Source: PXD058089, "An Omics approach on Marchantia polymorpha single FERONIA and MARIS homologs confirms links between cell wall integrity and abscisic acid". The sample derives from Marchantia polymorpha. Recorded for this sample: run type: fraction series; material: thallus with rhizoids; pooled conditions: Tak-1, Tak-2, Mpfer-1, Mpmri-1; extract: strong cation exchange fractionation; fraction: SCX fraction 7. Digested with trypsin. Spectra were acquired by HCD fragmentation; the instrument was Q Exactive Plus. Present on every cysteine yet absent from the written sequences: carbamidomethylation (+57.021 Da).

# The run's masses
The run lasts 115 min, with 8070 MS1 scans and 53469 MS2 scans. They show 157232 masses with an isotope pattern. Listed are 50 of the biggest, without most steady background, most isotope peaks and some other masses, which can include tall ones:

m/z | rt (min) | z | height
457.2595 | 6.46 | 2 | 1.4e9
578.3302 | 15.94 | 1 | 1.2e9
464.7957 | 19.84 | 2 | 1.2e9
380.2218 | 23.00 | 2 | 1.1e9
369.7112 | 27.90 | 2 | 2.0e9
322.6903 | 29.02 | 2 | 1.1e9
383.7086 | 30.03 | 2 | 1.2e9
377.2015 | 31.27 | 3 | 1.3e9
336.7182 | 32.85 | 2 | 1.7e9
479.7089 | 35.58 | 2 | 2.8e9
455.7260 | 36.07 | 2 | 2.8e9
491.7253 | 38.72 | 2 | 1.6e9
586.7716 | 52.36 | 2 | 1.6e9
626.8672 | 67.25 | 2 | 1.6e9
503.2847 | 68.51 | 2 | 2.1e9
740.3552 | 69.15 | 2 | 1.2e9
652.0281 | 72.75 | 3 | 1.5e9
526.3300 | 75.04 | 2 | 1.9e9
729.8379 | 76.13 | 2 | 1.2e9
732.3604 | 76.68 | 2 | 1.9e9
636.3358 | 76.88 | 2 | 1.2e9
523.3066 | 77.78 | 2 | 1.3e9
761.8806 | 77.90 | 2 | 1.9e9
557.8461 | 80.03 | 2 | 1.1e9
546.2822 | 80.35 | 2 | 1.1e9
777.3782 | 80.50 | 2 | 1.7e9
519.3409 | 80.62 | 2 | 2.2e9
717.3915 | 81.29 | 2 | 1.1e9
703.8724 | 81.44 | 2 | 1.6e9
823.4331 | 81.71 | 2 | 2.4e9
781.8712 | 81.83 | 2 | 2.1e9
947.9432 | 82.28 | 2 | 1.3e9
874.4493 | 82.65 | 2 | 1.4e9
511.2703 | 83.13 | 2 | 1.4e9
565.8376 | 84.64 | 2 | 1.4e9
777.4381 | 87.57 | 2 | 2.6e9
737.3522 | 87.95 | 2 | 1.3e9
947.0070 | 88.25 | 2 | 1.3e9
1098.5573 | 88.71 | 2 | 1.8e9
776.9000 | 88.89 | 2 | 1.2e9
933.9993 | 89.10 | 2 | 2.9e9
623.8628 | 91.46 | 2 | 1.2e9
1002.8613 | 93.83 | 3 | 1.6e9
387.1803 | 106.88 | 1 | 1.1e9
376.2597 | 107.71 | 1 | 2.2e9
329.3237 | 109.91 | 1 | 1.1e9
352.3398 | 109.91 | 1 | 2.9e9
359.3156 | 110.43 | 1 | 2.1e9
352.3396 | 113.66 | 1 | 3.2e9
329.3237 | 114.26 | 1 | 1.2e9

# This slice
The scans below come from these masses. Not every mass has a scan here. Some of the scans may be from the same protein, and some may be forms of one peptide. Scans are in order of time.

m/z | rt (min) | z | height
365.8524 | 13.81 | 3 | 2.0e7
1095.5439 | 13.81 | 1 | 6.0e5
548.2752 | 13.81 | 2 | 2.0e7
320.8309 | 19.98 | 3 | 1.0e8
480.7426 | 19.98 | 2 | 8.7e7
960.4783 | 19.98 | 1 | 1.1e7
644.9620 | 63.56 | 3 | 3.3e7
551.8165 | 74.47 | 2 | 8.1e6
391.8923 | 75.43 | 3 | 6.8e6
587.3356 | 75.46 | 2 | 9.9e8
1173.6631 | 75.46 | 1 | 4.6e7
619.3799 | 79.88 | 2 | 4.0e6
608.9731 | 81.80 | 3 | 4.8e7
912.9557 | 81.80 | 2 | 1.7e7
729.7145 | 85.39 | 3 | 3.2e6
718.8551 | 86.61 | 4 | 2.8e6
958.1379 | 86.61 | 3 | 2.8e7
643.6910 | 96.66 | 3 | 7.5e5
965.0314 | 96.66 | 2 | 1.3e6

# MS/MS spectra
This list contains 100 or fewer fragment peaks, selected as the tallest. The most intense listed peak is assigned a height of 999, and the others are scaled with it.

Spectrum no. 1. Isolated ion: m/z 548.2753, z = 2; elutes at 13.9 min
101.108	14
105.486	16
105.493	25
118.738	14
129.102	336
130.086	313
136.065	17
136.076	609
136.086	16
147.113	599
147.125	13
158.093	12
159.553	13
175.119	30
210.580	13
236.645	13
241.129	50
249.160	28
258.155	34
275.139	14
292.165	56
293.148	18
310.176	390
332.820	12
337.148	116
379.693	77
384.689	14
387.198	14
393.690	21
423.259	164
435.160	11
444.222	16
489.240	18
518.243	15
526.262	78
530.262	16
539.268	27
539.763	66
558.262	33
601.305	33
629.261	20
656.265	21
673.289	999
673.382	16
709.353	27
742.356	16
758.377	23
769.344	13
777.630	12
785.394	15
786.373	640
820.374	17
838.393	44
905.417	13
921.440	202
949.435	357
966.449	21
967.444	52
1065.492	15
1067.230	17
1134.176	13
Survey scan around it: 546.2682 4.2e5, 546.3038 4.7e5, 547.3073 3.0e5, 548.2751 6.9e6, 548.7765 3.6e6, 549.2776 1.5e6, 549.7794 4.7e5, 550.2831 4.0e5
Ranking:
1) TREGNDLYK | 99%
Peak labels: y1 147.113 | y2 310.176 | y3 423.259 | y6 709.353 | y7 838.393 | b2 258.155 | b3 387.198 | b4 444.222 | b5 558.262 | b6 673.289 | b6++ 337.148 | b7 786.373 | b7++ 393.690 | b8 949.435 | y1-H2O 129.102 | y1-NH3 130.086 | y2-H2O 292.165 | y2-NH3 293.148 | y7-H2O 820.374 | y8-NH3++ 489.240 | b2-NH3 241.129 | b6-NH3 656.265 | b7-NH3 769.344 | b7-H2O++ 384.689 | a7 758.377 | a8 921.440 | parent-H2O++ 539.268 | parent-NH3++ 539.763 | imm. K 101.108 | imm. Y 136.076

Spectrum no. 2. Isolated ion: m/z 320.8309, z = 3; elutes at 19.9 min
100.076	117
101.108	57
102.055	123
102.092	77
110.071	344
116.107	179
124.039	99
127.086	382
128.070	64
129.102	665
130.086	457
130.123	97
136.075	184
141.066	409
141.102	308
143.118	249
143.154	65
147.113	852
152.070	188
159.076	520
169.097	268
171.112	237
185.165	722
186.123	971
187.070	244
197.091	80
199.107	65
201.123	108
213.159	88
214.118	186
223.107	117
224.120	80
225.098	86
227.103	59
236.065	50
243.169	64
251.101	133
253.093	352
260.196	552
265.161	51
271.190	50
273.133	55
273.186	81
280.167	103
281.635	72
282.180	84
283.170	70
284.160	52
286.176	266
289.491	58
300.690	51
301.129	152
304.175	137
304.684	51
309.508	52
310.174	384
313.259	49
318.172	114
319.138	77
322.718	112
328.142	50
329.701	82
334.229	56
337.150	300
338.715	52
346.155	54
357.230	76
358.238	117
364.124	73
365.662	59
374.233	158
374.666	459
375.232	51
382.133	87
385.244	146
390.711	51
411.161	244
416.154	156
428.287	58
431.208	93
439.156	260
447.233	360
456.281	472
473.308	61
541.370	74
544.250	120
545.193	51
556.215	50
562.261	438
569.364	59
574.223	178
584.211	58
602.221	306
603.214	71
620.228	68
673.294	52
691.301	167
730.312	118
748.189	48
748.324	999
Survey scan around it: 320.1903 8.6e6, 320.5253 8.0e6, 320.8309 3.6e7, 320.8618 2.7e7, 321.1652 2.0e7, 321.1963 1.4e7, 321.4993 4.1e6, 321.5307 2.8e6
Ranking:
1) VLGEDHYK | 99%
Peak labels: y1 147.113 | y2 310.174 | y3 447.233 | y3++ 224.120 | y4 562.261 | y4++ 281.635 | y5 691.301 | y5++ 346.155 | y6 748.324 | y6++ 374.666 | y7++ 431.208 | b2 213.159 | y1-H2O 129.102 | y1-NH3 130.086 | y4-H2O 544.250 | y5-H2O 673.294 | y5-H2O++ 337.150 | y6-H2O 730.312 | y6-H2O++ 365.662 | a2 185.165 | int(EDH-H2O) 364.124 | int(EDH) 382.133 | int(DHY) 416.154 | int(GEDH) 439.156 | imm. K 101.108 | imm. E 102.055 | imm. H 110.071 | imm. Y 136.075

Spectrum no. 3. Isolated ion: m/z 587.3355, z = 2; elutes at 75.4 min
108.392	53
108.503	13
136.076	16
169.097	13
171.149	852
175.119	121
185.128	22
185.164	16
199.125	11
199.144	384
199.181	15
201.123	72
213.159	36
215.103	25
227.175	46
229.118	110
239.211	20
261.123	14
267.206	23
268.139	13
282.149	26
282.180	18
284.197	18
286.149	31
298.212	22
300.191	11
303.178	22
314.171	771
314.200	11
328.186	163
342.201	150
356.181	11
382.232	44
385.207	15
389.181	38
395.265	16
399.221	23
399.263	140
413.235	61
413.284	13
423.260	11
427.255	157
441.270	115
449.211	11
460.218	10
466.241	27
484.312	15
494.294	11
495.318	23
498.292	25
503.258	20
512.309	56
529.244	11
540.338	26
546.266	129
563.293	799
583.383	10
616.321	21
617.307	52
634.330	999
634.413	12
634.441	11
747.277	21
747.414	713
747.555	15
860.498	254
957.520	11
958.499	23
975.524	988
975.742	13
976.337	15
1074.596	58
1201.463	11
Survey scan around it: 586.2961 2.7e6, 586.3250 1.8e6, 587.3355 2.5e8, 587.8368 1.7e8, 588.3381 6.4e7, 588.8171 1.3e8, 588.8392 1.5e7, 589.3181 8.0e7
Ranking:
1) VVDLLAPYQR | 99%
Peak labels: y1 175.119 | y2 303.178 | y3 466.241 | y4 563.293 | y5 634.330 | y6 747.414 | y7 860.498 | y8 975.524 | y9 1074.596 | b2 199.144 | b3 314.171 | b4 427.255 | b5 540.338 | y2-NH3 286.149 | y3-NH3 449.211 | y4-NH3 546.266 | y5-NH3 617.307 | y8-H2O 957.520 | y8-NH3 958.499 | a2 171.149 | a4 399.263 | int(AP) 169.097 | int(LA) 185.128 | int(LL-CO) 199.181 | int(DL-CO) 201.123 | int(VD) 215.103 | int(LL) 227.175 | int(DL) 229.118 | int(PY) 261.123 | int(LAP) 282.180 | int(LLA) 298.212 | int(VDL) 328.186 | int(DLL) 342.201 | int(PYQ) 389.181 | int(LLAP) 395.265 | int(VDLL) 441.270 | int(APYQ) 460.218 | imm. Y 136.076

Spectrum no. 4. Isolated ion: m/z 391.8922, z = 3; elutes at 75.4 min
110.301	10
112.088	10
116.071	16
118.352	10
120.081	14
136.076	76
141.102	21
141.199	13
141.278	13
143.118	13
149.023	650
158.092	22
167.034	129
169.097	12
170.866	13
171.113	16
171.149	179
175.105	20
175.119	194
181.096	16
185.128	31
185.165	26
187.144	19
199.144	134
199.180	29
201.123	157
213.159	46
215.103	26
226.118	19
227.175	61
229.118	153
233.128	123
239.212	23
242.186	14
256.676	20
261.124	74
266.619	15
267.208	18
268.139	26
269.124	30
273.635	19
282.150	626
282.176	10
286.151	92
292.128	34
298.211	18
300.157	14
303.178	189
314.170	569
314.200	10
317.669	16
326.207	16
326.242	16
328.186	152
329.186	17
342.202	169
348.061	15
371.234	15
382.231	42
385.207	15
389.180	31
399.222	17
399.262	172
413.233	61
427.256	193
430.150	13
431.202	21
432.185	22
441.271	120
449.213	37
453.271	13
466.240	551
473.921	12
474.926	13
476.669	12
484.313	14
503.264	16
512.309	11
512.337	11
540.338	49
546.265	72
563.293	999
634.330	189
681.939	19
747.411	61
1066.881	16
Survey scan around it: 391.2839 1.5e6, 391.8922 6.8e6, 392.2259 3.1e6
The same neutral mass as scan 3, at another charge and at about the same time. Recurring here: that scan's b4, b5, y1, y2, y3, y4, y5 and y6.
Ranking:
1) VVDLLAPYQR | 99%
Peak labels: y1 175.119 | y2 303.178 | y3 466.240 | y4 563.293 | y4++ 282.150 | y5 634.330 | y5++ 317.669 | y6 747.411 | b2 199.144 | b3 314.170 | b4 427.256 | b5 540.338 | y1-NH3 158.092 | y2-NH3 286.151 | y3-NH3 449.213 | y4-NH3 546.265 | y4-NH3++ 273.635 | a2 171.149 | a4 399.262 | int(AP-CO) 141.102 | int(AP) 169.097 | int(LA) 185.128 | int(LL-CO) 199.180 | int(DL-CO) 201.123 | int(VD) 215.103 | int(LL) 227.175 | int(DL) 229.118 | int(PY-CO) 233.128 | int(PY) 261.124 | int(YQ) 292.128 | int(LLA) 298.211 | int(VDL) 328.186 | int(DLL) 342.202 | int(PYQ) 389.180 | int(VDLL) 441.271 | imm. R-NH3 112.088 | imm. Y 136.076

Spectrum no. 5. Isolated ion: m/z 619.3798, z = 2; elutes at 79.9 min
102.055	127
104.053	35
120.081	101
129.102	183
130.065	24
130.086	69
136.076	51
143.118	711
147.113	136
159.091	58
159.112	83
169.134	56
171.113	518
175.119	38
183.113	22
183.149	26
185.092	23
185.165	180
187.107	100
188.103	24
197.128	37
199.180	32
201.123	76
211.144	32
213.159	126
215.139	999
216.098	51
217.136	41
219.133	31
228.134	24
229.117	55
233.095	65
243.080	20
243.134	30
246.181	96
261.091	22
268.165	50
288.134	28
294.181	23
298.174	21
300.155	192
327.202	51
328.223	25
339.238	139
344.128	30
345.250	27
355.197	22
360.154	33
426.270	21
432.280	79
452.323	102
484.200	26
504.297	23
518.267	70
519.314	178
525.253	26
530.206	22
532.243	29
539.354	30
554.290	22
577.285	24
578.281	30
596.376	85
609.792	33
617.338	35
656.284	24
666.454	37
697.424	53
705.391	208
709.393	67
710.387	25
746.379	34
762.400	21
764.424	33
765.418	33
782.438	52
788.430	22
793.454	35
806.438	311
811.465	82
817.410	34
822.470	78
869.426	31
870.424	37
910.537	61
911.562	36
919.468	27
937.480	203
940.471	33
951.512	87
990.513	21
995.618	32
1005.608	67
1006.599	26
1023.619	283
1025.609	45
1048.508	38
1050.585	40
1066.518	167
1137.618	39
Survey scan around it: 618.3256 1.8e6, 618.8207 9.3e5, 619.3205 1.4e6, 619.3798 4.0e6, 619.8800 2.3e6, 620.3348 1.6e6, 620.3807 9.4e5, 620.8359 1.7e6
Ranking:
1) VLNTGSPIKIPV | 99%
Peak labels: y2 215.139 | y3 328.223 | y6 666.454 | y9 911.562 | y10 1025.609 | b2 213.159 | b3 327.202 | b8 782.438 | b9 910.537 | b10 1023.619 | y2-H2O 197.128 | y10-H2O++ 504.297 | b6-H2O 554.290 | b8-H2O 764.424 | b8-NH3 765.418 | b10-H2O 1005.608 | b10-NH3 1006.599 | a2 185.165 | a10 995.618 | int(SPI) 298.174 | int(PIK) 339.238 | int(GSPI) 355.197 | int(NTGS) 360.154 | int(SPIK) 426.270 | int(PIKI) 452.323

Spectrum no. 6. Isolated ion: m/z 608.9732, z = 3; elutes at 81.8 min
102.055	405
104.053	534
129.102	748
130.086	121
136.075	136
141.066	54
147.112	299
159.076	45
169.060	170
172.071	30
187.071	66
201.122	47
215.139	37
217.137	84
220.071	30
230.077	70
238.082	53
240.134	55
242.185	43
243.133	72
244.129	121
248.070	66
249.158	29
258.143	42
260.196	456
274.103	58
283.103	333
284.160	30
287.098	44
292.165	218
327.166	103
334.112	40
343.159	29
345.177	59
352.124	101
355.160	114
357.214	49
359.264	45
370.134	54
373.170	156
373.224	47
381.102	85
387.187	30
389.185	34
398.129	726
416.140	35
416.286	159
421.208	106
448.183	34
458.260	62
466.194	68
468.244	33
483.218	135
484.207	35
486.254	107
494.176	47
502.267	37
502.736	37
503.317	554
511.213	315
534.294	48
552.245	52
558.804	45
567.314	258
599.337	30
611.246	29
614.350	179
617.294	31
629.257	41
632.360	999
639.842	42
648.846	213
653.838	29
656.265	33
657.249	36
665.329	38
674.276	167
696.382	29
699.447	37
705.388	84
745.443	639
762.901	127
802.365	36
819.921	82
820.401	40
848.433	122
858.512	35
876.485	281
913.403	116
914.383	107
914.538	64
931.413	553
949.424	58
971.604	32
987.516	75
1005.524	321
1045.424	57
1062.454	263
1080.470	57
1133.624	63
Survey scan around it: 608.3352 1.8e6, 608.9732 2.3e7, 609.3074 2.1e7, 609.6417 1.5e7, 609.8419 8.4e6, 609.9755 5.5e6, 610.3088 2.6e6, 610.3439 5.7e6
Ranking:
1) EGNDLYKEMIESGVIK | 99%
Peak labels: y1 147.112 | y2 260.196 | y3 359.264 | y4 416.286 | y5 503.317 | y6 632.360 | y7 745.443 | y7++ 373.224 | y8 876.485 | y9 1005.524 | y10 1133.624 | y10++ 567.314 | y11++ 648.846 | y12++ 705.388 | y13++ 762.901 | y14++ 819.921 | y15++ 848.433 | b2 187.071 | b4 416.140 | b8 949.424 | b9 1080.470 | y1-H2O 129.102 | y1-NH3 130.086 | y2-H2O 242.185 | y6-H2O 614.350 | y9-H2O 987.516 | y10-NH3++ 558.804 | y11-H2O++ 639.842 | y12-H2O++ 696.382 | b2-H2O 169.060 | b3-H2O 283.103 | b4-H2O 398.129 | b5-H2O 511.213 | b6-H2O 674.276 | b7-H2O 802.365 | b8-H2O 931.413 | b9-H2O 1062.454 | a1 102.055 | a2 159.076 | int(GN) 172.071 | int(IE-CO) 215.139 | int(ND) 230.077 | int(KE-H2O) 240.134 | int(IE) 243.133 | int(SGV) 244.129 | int(KE) 258.143 | int(ESG) 274.103 | int(GND) 287.098 | int(YK) 292.165 | int(NDL) 343.159 | int(SGVI) 357.214 | int(ESGV) 373.170 | int(IESG) 387.187 | int(KEM) 389.185 | int(YKE) 421.208 | int(KEMI) 502.267 | int(LYKE) 534.294 | int(YKEM) 552.245 | imm. M 104.053 | imm. Y 136.075

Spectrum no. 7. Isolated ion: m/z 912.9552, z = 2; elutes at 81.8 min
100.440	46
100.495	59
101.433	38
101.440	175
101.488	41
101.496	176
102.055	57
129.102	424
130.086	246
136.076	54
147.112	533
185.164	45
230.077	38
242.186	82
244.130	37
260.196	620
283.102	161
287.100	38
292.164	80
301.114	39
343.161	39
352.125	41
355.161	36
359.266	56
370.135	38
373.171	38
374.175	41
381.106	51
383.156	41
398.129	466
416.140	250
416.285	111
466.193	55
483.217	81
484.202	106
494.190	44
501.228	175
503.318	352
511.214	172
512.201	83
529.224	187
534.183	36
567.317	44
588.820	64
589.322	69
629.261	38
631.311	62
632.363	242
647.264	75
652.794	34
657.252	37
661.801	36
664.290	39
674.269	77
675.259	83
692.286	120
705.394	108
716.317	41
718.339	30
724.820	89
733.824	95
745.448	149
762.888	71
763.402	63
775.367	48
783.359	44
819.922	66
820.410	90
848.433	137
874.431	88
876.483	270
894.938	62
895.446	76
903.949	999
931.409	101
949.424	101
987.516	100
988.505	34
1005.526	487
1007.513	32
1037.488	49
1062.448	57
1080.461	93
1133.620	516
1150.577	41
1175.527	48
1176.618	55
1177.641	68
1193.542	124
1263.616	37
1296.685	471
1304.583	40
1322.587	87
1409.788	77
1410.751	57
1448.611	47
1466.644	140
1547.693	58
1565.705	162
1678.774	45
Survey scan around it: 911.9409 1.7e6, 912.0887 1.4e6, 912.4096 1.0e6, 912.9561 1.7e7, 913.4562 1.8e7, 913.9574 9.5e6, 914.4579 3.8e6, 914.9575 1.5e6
The same neutral mass as scan 6, at another charge and at about the same time. The peaks in common include scan 6's y7, y8, y9, y10, y10++, y12++, y14++ and y15++.
Ranking:
1) EGNDLYKEMIESGVIK | 99%
Peak labels: y1 147.112 | y2 260.196 | y3 359.266 | y4 416.285 | y5 503.318 | y6 632.363 | y7 745.448 | y8 876.483 | y9 1005.526 | y10 1133.620 | y10++ 567.317 | y11 1296.685 | y12++ 705.394 | y14++ 819.922 | y15++ 848.433 | b3 301.114 | b4 416.140 | b5 529.224 | b6 692.286 | b8 949.424 | b9 1080.461 | b10 1193.542 | b11 1322.587 | b11++ 661.801 | b13 1466.644 | b13++ 733.824 | b14 1565.705 | b14++ 783.359 | y1-H2O 129.102 | y1-NH3 130.086 | y2-H2O 242.186 | y9-H2O 987.516 | y9-NH3 988.505 | b3-H2O 283.102 | b4-H2O 398.129 | b5-H2O 511.214 | b5-NH3 512.201 | b6-H2O 674.269 | b6-NH3 675.259 | b8-H2O 931.409 | b9-H2O 1062.448 | b10-H2O 1175.527 | b11-H2O 1304.583 | b11-H2O++ 652.794 | b13-H2O++ 724.820 | b14-H2O 1547.693 | a1 102.055 | a5 501.228 | a6 664.290 | parent-H2O++ 903.949 | int(ND) 230.077 | int(SGV) 244.130 | int(GND) 287.100 | int(YK) 292.164 | int(NDL) 343.161 | int(ESGV) 373.171 | int(EMI) 374.175 | imm. Y 136.076

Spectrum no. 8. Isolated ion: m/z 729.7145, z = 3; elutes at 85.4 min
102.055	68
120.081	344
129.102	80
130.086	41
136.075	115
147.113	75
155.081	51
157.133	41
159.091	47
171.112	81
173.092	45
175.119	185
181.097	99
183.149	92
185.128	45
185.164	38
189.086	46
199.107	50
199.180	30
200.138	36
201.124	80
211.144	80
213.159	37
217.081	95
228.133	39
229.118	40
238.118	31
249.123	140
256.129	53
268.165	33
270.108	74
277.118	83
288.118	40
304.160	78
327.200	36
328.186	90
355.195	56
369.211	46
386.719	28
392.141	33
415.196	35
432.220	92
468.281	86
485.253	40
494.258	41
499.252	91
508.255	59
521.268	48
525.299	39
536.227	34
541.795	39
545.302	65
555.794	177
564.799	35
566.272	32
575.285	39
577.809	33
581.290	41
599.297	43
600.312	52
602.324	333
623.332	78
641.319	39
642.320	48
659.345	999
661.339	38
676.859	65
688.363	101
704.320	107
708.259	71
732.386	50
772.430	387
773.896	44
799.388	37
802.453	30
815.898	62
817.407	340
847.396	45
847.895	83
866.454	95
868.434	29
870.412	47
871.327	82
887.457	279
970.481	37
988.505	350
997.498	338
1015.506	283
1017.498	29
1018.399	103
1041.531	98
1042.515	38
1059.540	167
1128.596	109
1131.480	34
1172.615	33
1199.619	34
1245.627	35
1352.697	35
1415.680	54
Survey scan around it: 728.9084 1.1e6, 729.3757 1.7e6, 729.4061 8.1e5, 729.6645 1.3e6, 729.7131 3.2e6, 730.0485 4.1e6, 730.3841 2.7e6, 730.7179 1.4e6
Ranking:
1) IPSAVGYQ[+0.9840]PTLATDLGGLQER | 99%
Peak labels: y1 175.119 | y2 304.160 | y3 432.220 | y4 545.302 | y5 602.324 | y6 659.345 | y7 772.430 | y7++ 386.719 | y8 887.457 | y9 988.505 | y10 1059.540 | y11 1172.615 | b2 211.144 | b4 369.211 | b5 468.281 | b6 525.299 | b7 688.363 | b8 817.407 | b10 1015.506 | b11 1128.596 | b12 1199.619 | y3-NH3 415.196 | y6-NH3 642.320 | y10-H2O 1041.531 | y10-NH3 1042.515 | y10-H2O++ 521.268 | y11-H2O++ 577.809 | y13-H2O++ 676.859 | b10-H2O 997.498 | a2 183.149 | int(AT-H2O) 155.081 | int(LA-CO) 157.133 | int(AV) 171.112 | int(AT) 173.092 | int(PT-H2O) 181.097 | int(LA) 185.128 | int(TD-CO) 189.086 | int(PT) 199.107 | int(DL-CO) 201.124 | int(TD) 217.081 | int(AVG) 228.133 | int(DL) 229.118 | int(PSA-H2O) 238.118 | int(PSA) 256.129 | int(ATD-H2O) 270.108 | int(ATD) 288.118 | int(PSAV) 355.195 | imm. E 102.055 | imm. Y 136.075

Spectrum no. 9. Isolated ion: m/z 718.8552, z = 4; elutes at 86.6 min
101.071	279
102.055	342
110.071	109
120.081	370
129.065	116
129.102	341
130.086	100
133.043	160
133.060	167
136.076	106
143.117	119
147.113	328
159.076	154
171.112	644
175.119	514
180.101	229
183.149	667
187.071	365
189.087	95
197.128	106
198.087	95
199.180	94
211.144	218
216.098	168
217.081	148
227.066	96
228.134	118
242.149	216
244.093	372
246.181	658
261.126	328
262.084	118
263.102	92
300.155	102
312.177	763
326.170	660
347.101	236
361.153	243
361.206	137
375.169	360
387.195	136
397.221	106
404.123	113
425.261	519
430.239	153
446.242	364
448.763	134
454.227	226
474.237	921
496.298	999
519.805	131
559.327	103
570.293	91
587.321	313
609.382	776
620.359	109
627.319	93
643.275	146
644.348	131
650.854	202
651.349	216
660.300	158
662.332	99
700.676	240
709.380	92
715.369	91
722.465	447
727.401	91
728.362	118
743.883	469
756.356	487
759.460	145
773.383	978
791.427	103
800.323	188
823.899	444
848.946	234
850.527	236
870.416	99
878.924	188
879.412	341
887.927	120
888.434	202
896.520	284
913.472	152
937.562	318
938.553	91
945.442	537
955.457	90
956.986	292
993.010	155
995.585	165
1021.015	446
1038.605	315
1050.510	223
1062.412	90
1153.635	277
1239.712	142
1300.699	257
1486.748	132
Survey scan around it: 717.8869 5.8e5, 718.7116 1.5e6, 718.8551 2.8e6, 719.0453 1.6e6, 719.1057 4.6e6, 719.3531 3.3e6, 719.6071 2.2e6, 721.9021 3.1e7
Ranking:
1) IM[+15.9949]NVIGEPIDQCGEFDTSQLLAIHR | 99%
Peak labels: y1 175.119 | y2 312.177 | y3 425.261 | y4 496.298 | y5 609.382 | y6 722.465 | y7 850.527 | y8 937.562 | y9 1038.605 | y9++ 519.805 | y10 1153.635 | y11 1300.699 | y11++ 650.854 | y12++ 715.369 | y13++ 743.883 | y14++ 823.899 | y15++ 887.927 | y16++ 945.442 | y18++ 1050.510 | y18+++ 700.676 | b2 261.126 | b3 375.169 | b4 474.237 | b5 587.321 | b6 644.348 | b7 773.383 | y15-H2O++ 878.924 | y15-NH3++ 879.412 | b2-CH4SO 197.128 | b5-NH3 570.293 | b6-NH3 627.319 | b7-NH3 756.356 | a4 446.242 | a5 559.327 | int(IG-CO) 143.117 | int(GE-CO) 159.076 | int(IG) 171.112 | int(PI-CO) 183.149 | int(GE) 187.071 | int(TS) 189.087 | int(SQ-H2O) 198.087 | int(PI) 211.144 | int(SQ) 216.098 | int(DT) 217.081 | int(QL) 242.149 | int(DQ) 244.093 | int(M[+15.9949]N) 262.084 | int(FD) 263.102 | int(IGE) 300.155 | int(PID) 326.170 | int(CGE) 347.101 | int(M[+15.9949]NV) 361.153 | int(DQC) 404.123 | int(PIDQ) 454.227 | imm. Q 101.071 | imm. E 102.055 | imm. H 110.071 | imm. F 120.081 | imm. C(cam) 133.043 | y15++ 13C 888.434

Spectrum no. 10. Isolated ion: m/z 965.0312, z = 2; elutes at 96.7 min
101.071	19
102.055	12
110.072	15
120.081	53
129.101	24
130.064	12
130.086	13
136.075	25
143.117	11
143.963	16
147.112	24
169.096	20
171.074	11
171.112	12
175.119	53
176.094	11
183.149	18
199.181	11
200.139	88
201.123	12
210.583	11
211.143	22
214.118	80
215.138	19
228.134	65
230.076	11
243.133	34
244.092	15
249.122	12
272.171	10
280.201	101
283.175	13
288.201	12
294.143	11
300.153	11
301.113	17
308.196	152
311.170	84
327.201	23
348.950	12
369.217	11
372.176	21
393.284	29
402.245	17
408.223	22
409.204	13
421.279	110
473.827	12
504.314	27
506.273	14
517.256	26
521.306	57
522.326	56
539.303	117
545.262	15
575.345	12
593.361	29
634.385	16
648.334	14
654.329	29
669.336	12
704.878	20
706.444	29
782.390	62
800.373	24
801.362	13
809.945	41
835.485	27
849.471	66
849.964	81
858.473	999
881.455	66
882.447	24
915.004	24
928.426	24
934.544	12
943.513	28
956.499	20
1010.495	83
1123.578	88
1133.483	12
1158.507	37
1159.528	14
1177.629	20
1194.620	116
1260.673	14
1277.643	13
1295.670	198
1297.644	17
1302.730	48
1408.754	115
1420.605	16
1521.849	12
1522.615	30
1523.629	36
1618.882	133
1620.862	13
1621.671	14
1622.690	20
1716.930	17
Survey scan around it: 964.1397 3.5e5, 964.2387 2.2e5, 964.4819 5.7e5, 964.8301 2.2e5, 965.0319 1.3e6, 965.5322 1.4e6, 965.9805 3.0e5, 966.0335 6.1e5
Ranking:
1) [+43.0058]-GLPPILTALEVQDHNIR | 90%
Peak labels: y1 175.119 | y2 288.201 | y3 402.245 | y4 539.303 | y5 654.329 | y6 782.390 | y7 881.455 | y8 1010.495 | y9 1123.578 | y10 1194.620 | y11 1295.670 | y11++ 648.334 | y12 1408.754 | y12++ 704.878 | y13 1521.849 | y14 1618.882 | y14++ 809.945 | y15++ 858.473 | y16++ 915.004 | b2 214.118 | b3 311.170 | b4 408.223 | b5 521.306 | b6 634.385 | y11-H2O 1277.643 | y15-H2O++ 849.471 | y15-NH3++ 849.964 | a3 283.175 | int(LP-CO) 183.149 | int(VQ-CO) 200.139 | int(LP) 211.143 | int(LT) 215.138 | int(VQ) 228.134 | int(LE) 243.133 | int(QD) 244.092 | int(LPP) 308.196 | int(LPPI) 421.279 | int(PPILT) 522.326 | int(PPILTA) 593.361 | imm. Q 101.071 | imm. E 102.055 | imm. H 110.072

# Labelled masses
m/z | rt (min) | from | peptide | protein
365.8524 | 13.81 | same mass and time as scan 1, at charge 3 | TREGNDLYK | ATP synthase subunit beta (A0A176WFE7)
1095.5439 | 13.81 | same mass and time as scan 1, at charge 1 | TREGNDLYK | ATP synthase subunit beta (A0A176WFE7)
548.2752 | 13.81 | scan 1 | TREGNDLYK | ATP synthase subunit beta (A0A176WFE7)
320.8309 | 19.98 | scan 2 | VLGEDHYK | ATP synthase subunit beta (A0A176WFE7)
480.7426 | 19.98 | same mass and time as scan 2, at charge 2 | VLGEDHYK | ATP synthase subunit beta (A0A176WFE7)
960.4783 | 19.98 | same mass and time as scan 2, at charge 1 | VLGEDHYK | ATP synthase subunit beta (A0A176WFE7)
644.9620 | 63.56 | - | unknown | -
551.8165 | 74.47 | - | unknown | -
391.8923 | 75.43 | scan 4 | VVDLLAPYQR | ATP synthase subunit beta (A0A176WFE7)
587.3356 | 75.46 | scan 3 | VVDLLAPYQR | ATP synthase subunit beta (A0A176WFE7)
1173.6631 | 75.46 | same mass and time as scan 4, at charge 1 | VVDLLAPYQR | ATP synthase subunit beta (A0A176WFE7)
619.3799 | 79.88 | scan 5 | VLNTGSPIKIPV | ATP synthase subunit beta (A0A176WFE7)
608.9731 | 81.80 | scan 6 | EGNDLYKEMIESGVIK | ATP synthase subunit beta (A0A176WFE7)
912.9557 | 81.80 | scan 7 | EGNDLYKEMIESGVIK | ATP synthase subunit beta (A0A176WFE7)
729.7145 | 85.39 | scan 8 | IPSAVGYQ[+0.9840]PTLATDLGGLQER | ATP synthase subunit beta (A0A176WFE7)
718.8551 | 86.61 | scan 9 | IM[+15.9949]NVIGEPIDQCGEFDTSQLLAIHR | ATP synthase subunit beta (A0A176WFE7)
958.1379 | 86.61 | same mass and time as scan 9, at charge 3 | IM[+15.9949]NVIGEPIDQCGEFDTSQLLAIHR | ATP synthase subunit beta (A0A176WFE7)
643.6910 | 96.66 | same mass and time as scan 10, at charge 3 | [+43.0058]-GLPPILTALEVQDHNIR | ATP synthase subunit beta (A0A176WFE7)
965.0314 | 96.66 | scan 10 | [+43.0058]-GLPPILTALEVQDHNIR | ATP synthase subunit beta (A0A176WFE7)

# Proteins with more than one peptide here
- Scans 1, 2, 3, 4, 5, 6, 7, 8, 9 and 10: 8 peptides of ATP synthase subunit beta (AXG93_1502s1050, A0A176WFE7). These scans cover residues 107-123, 154-165, 173-197, 218-227, 269-286, 356-376 and 443-450 of its 562 residues.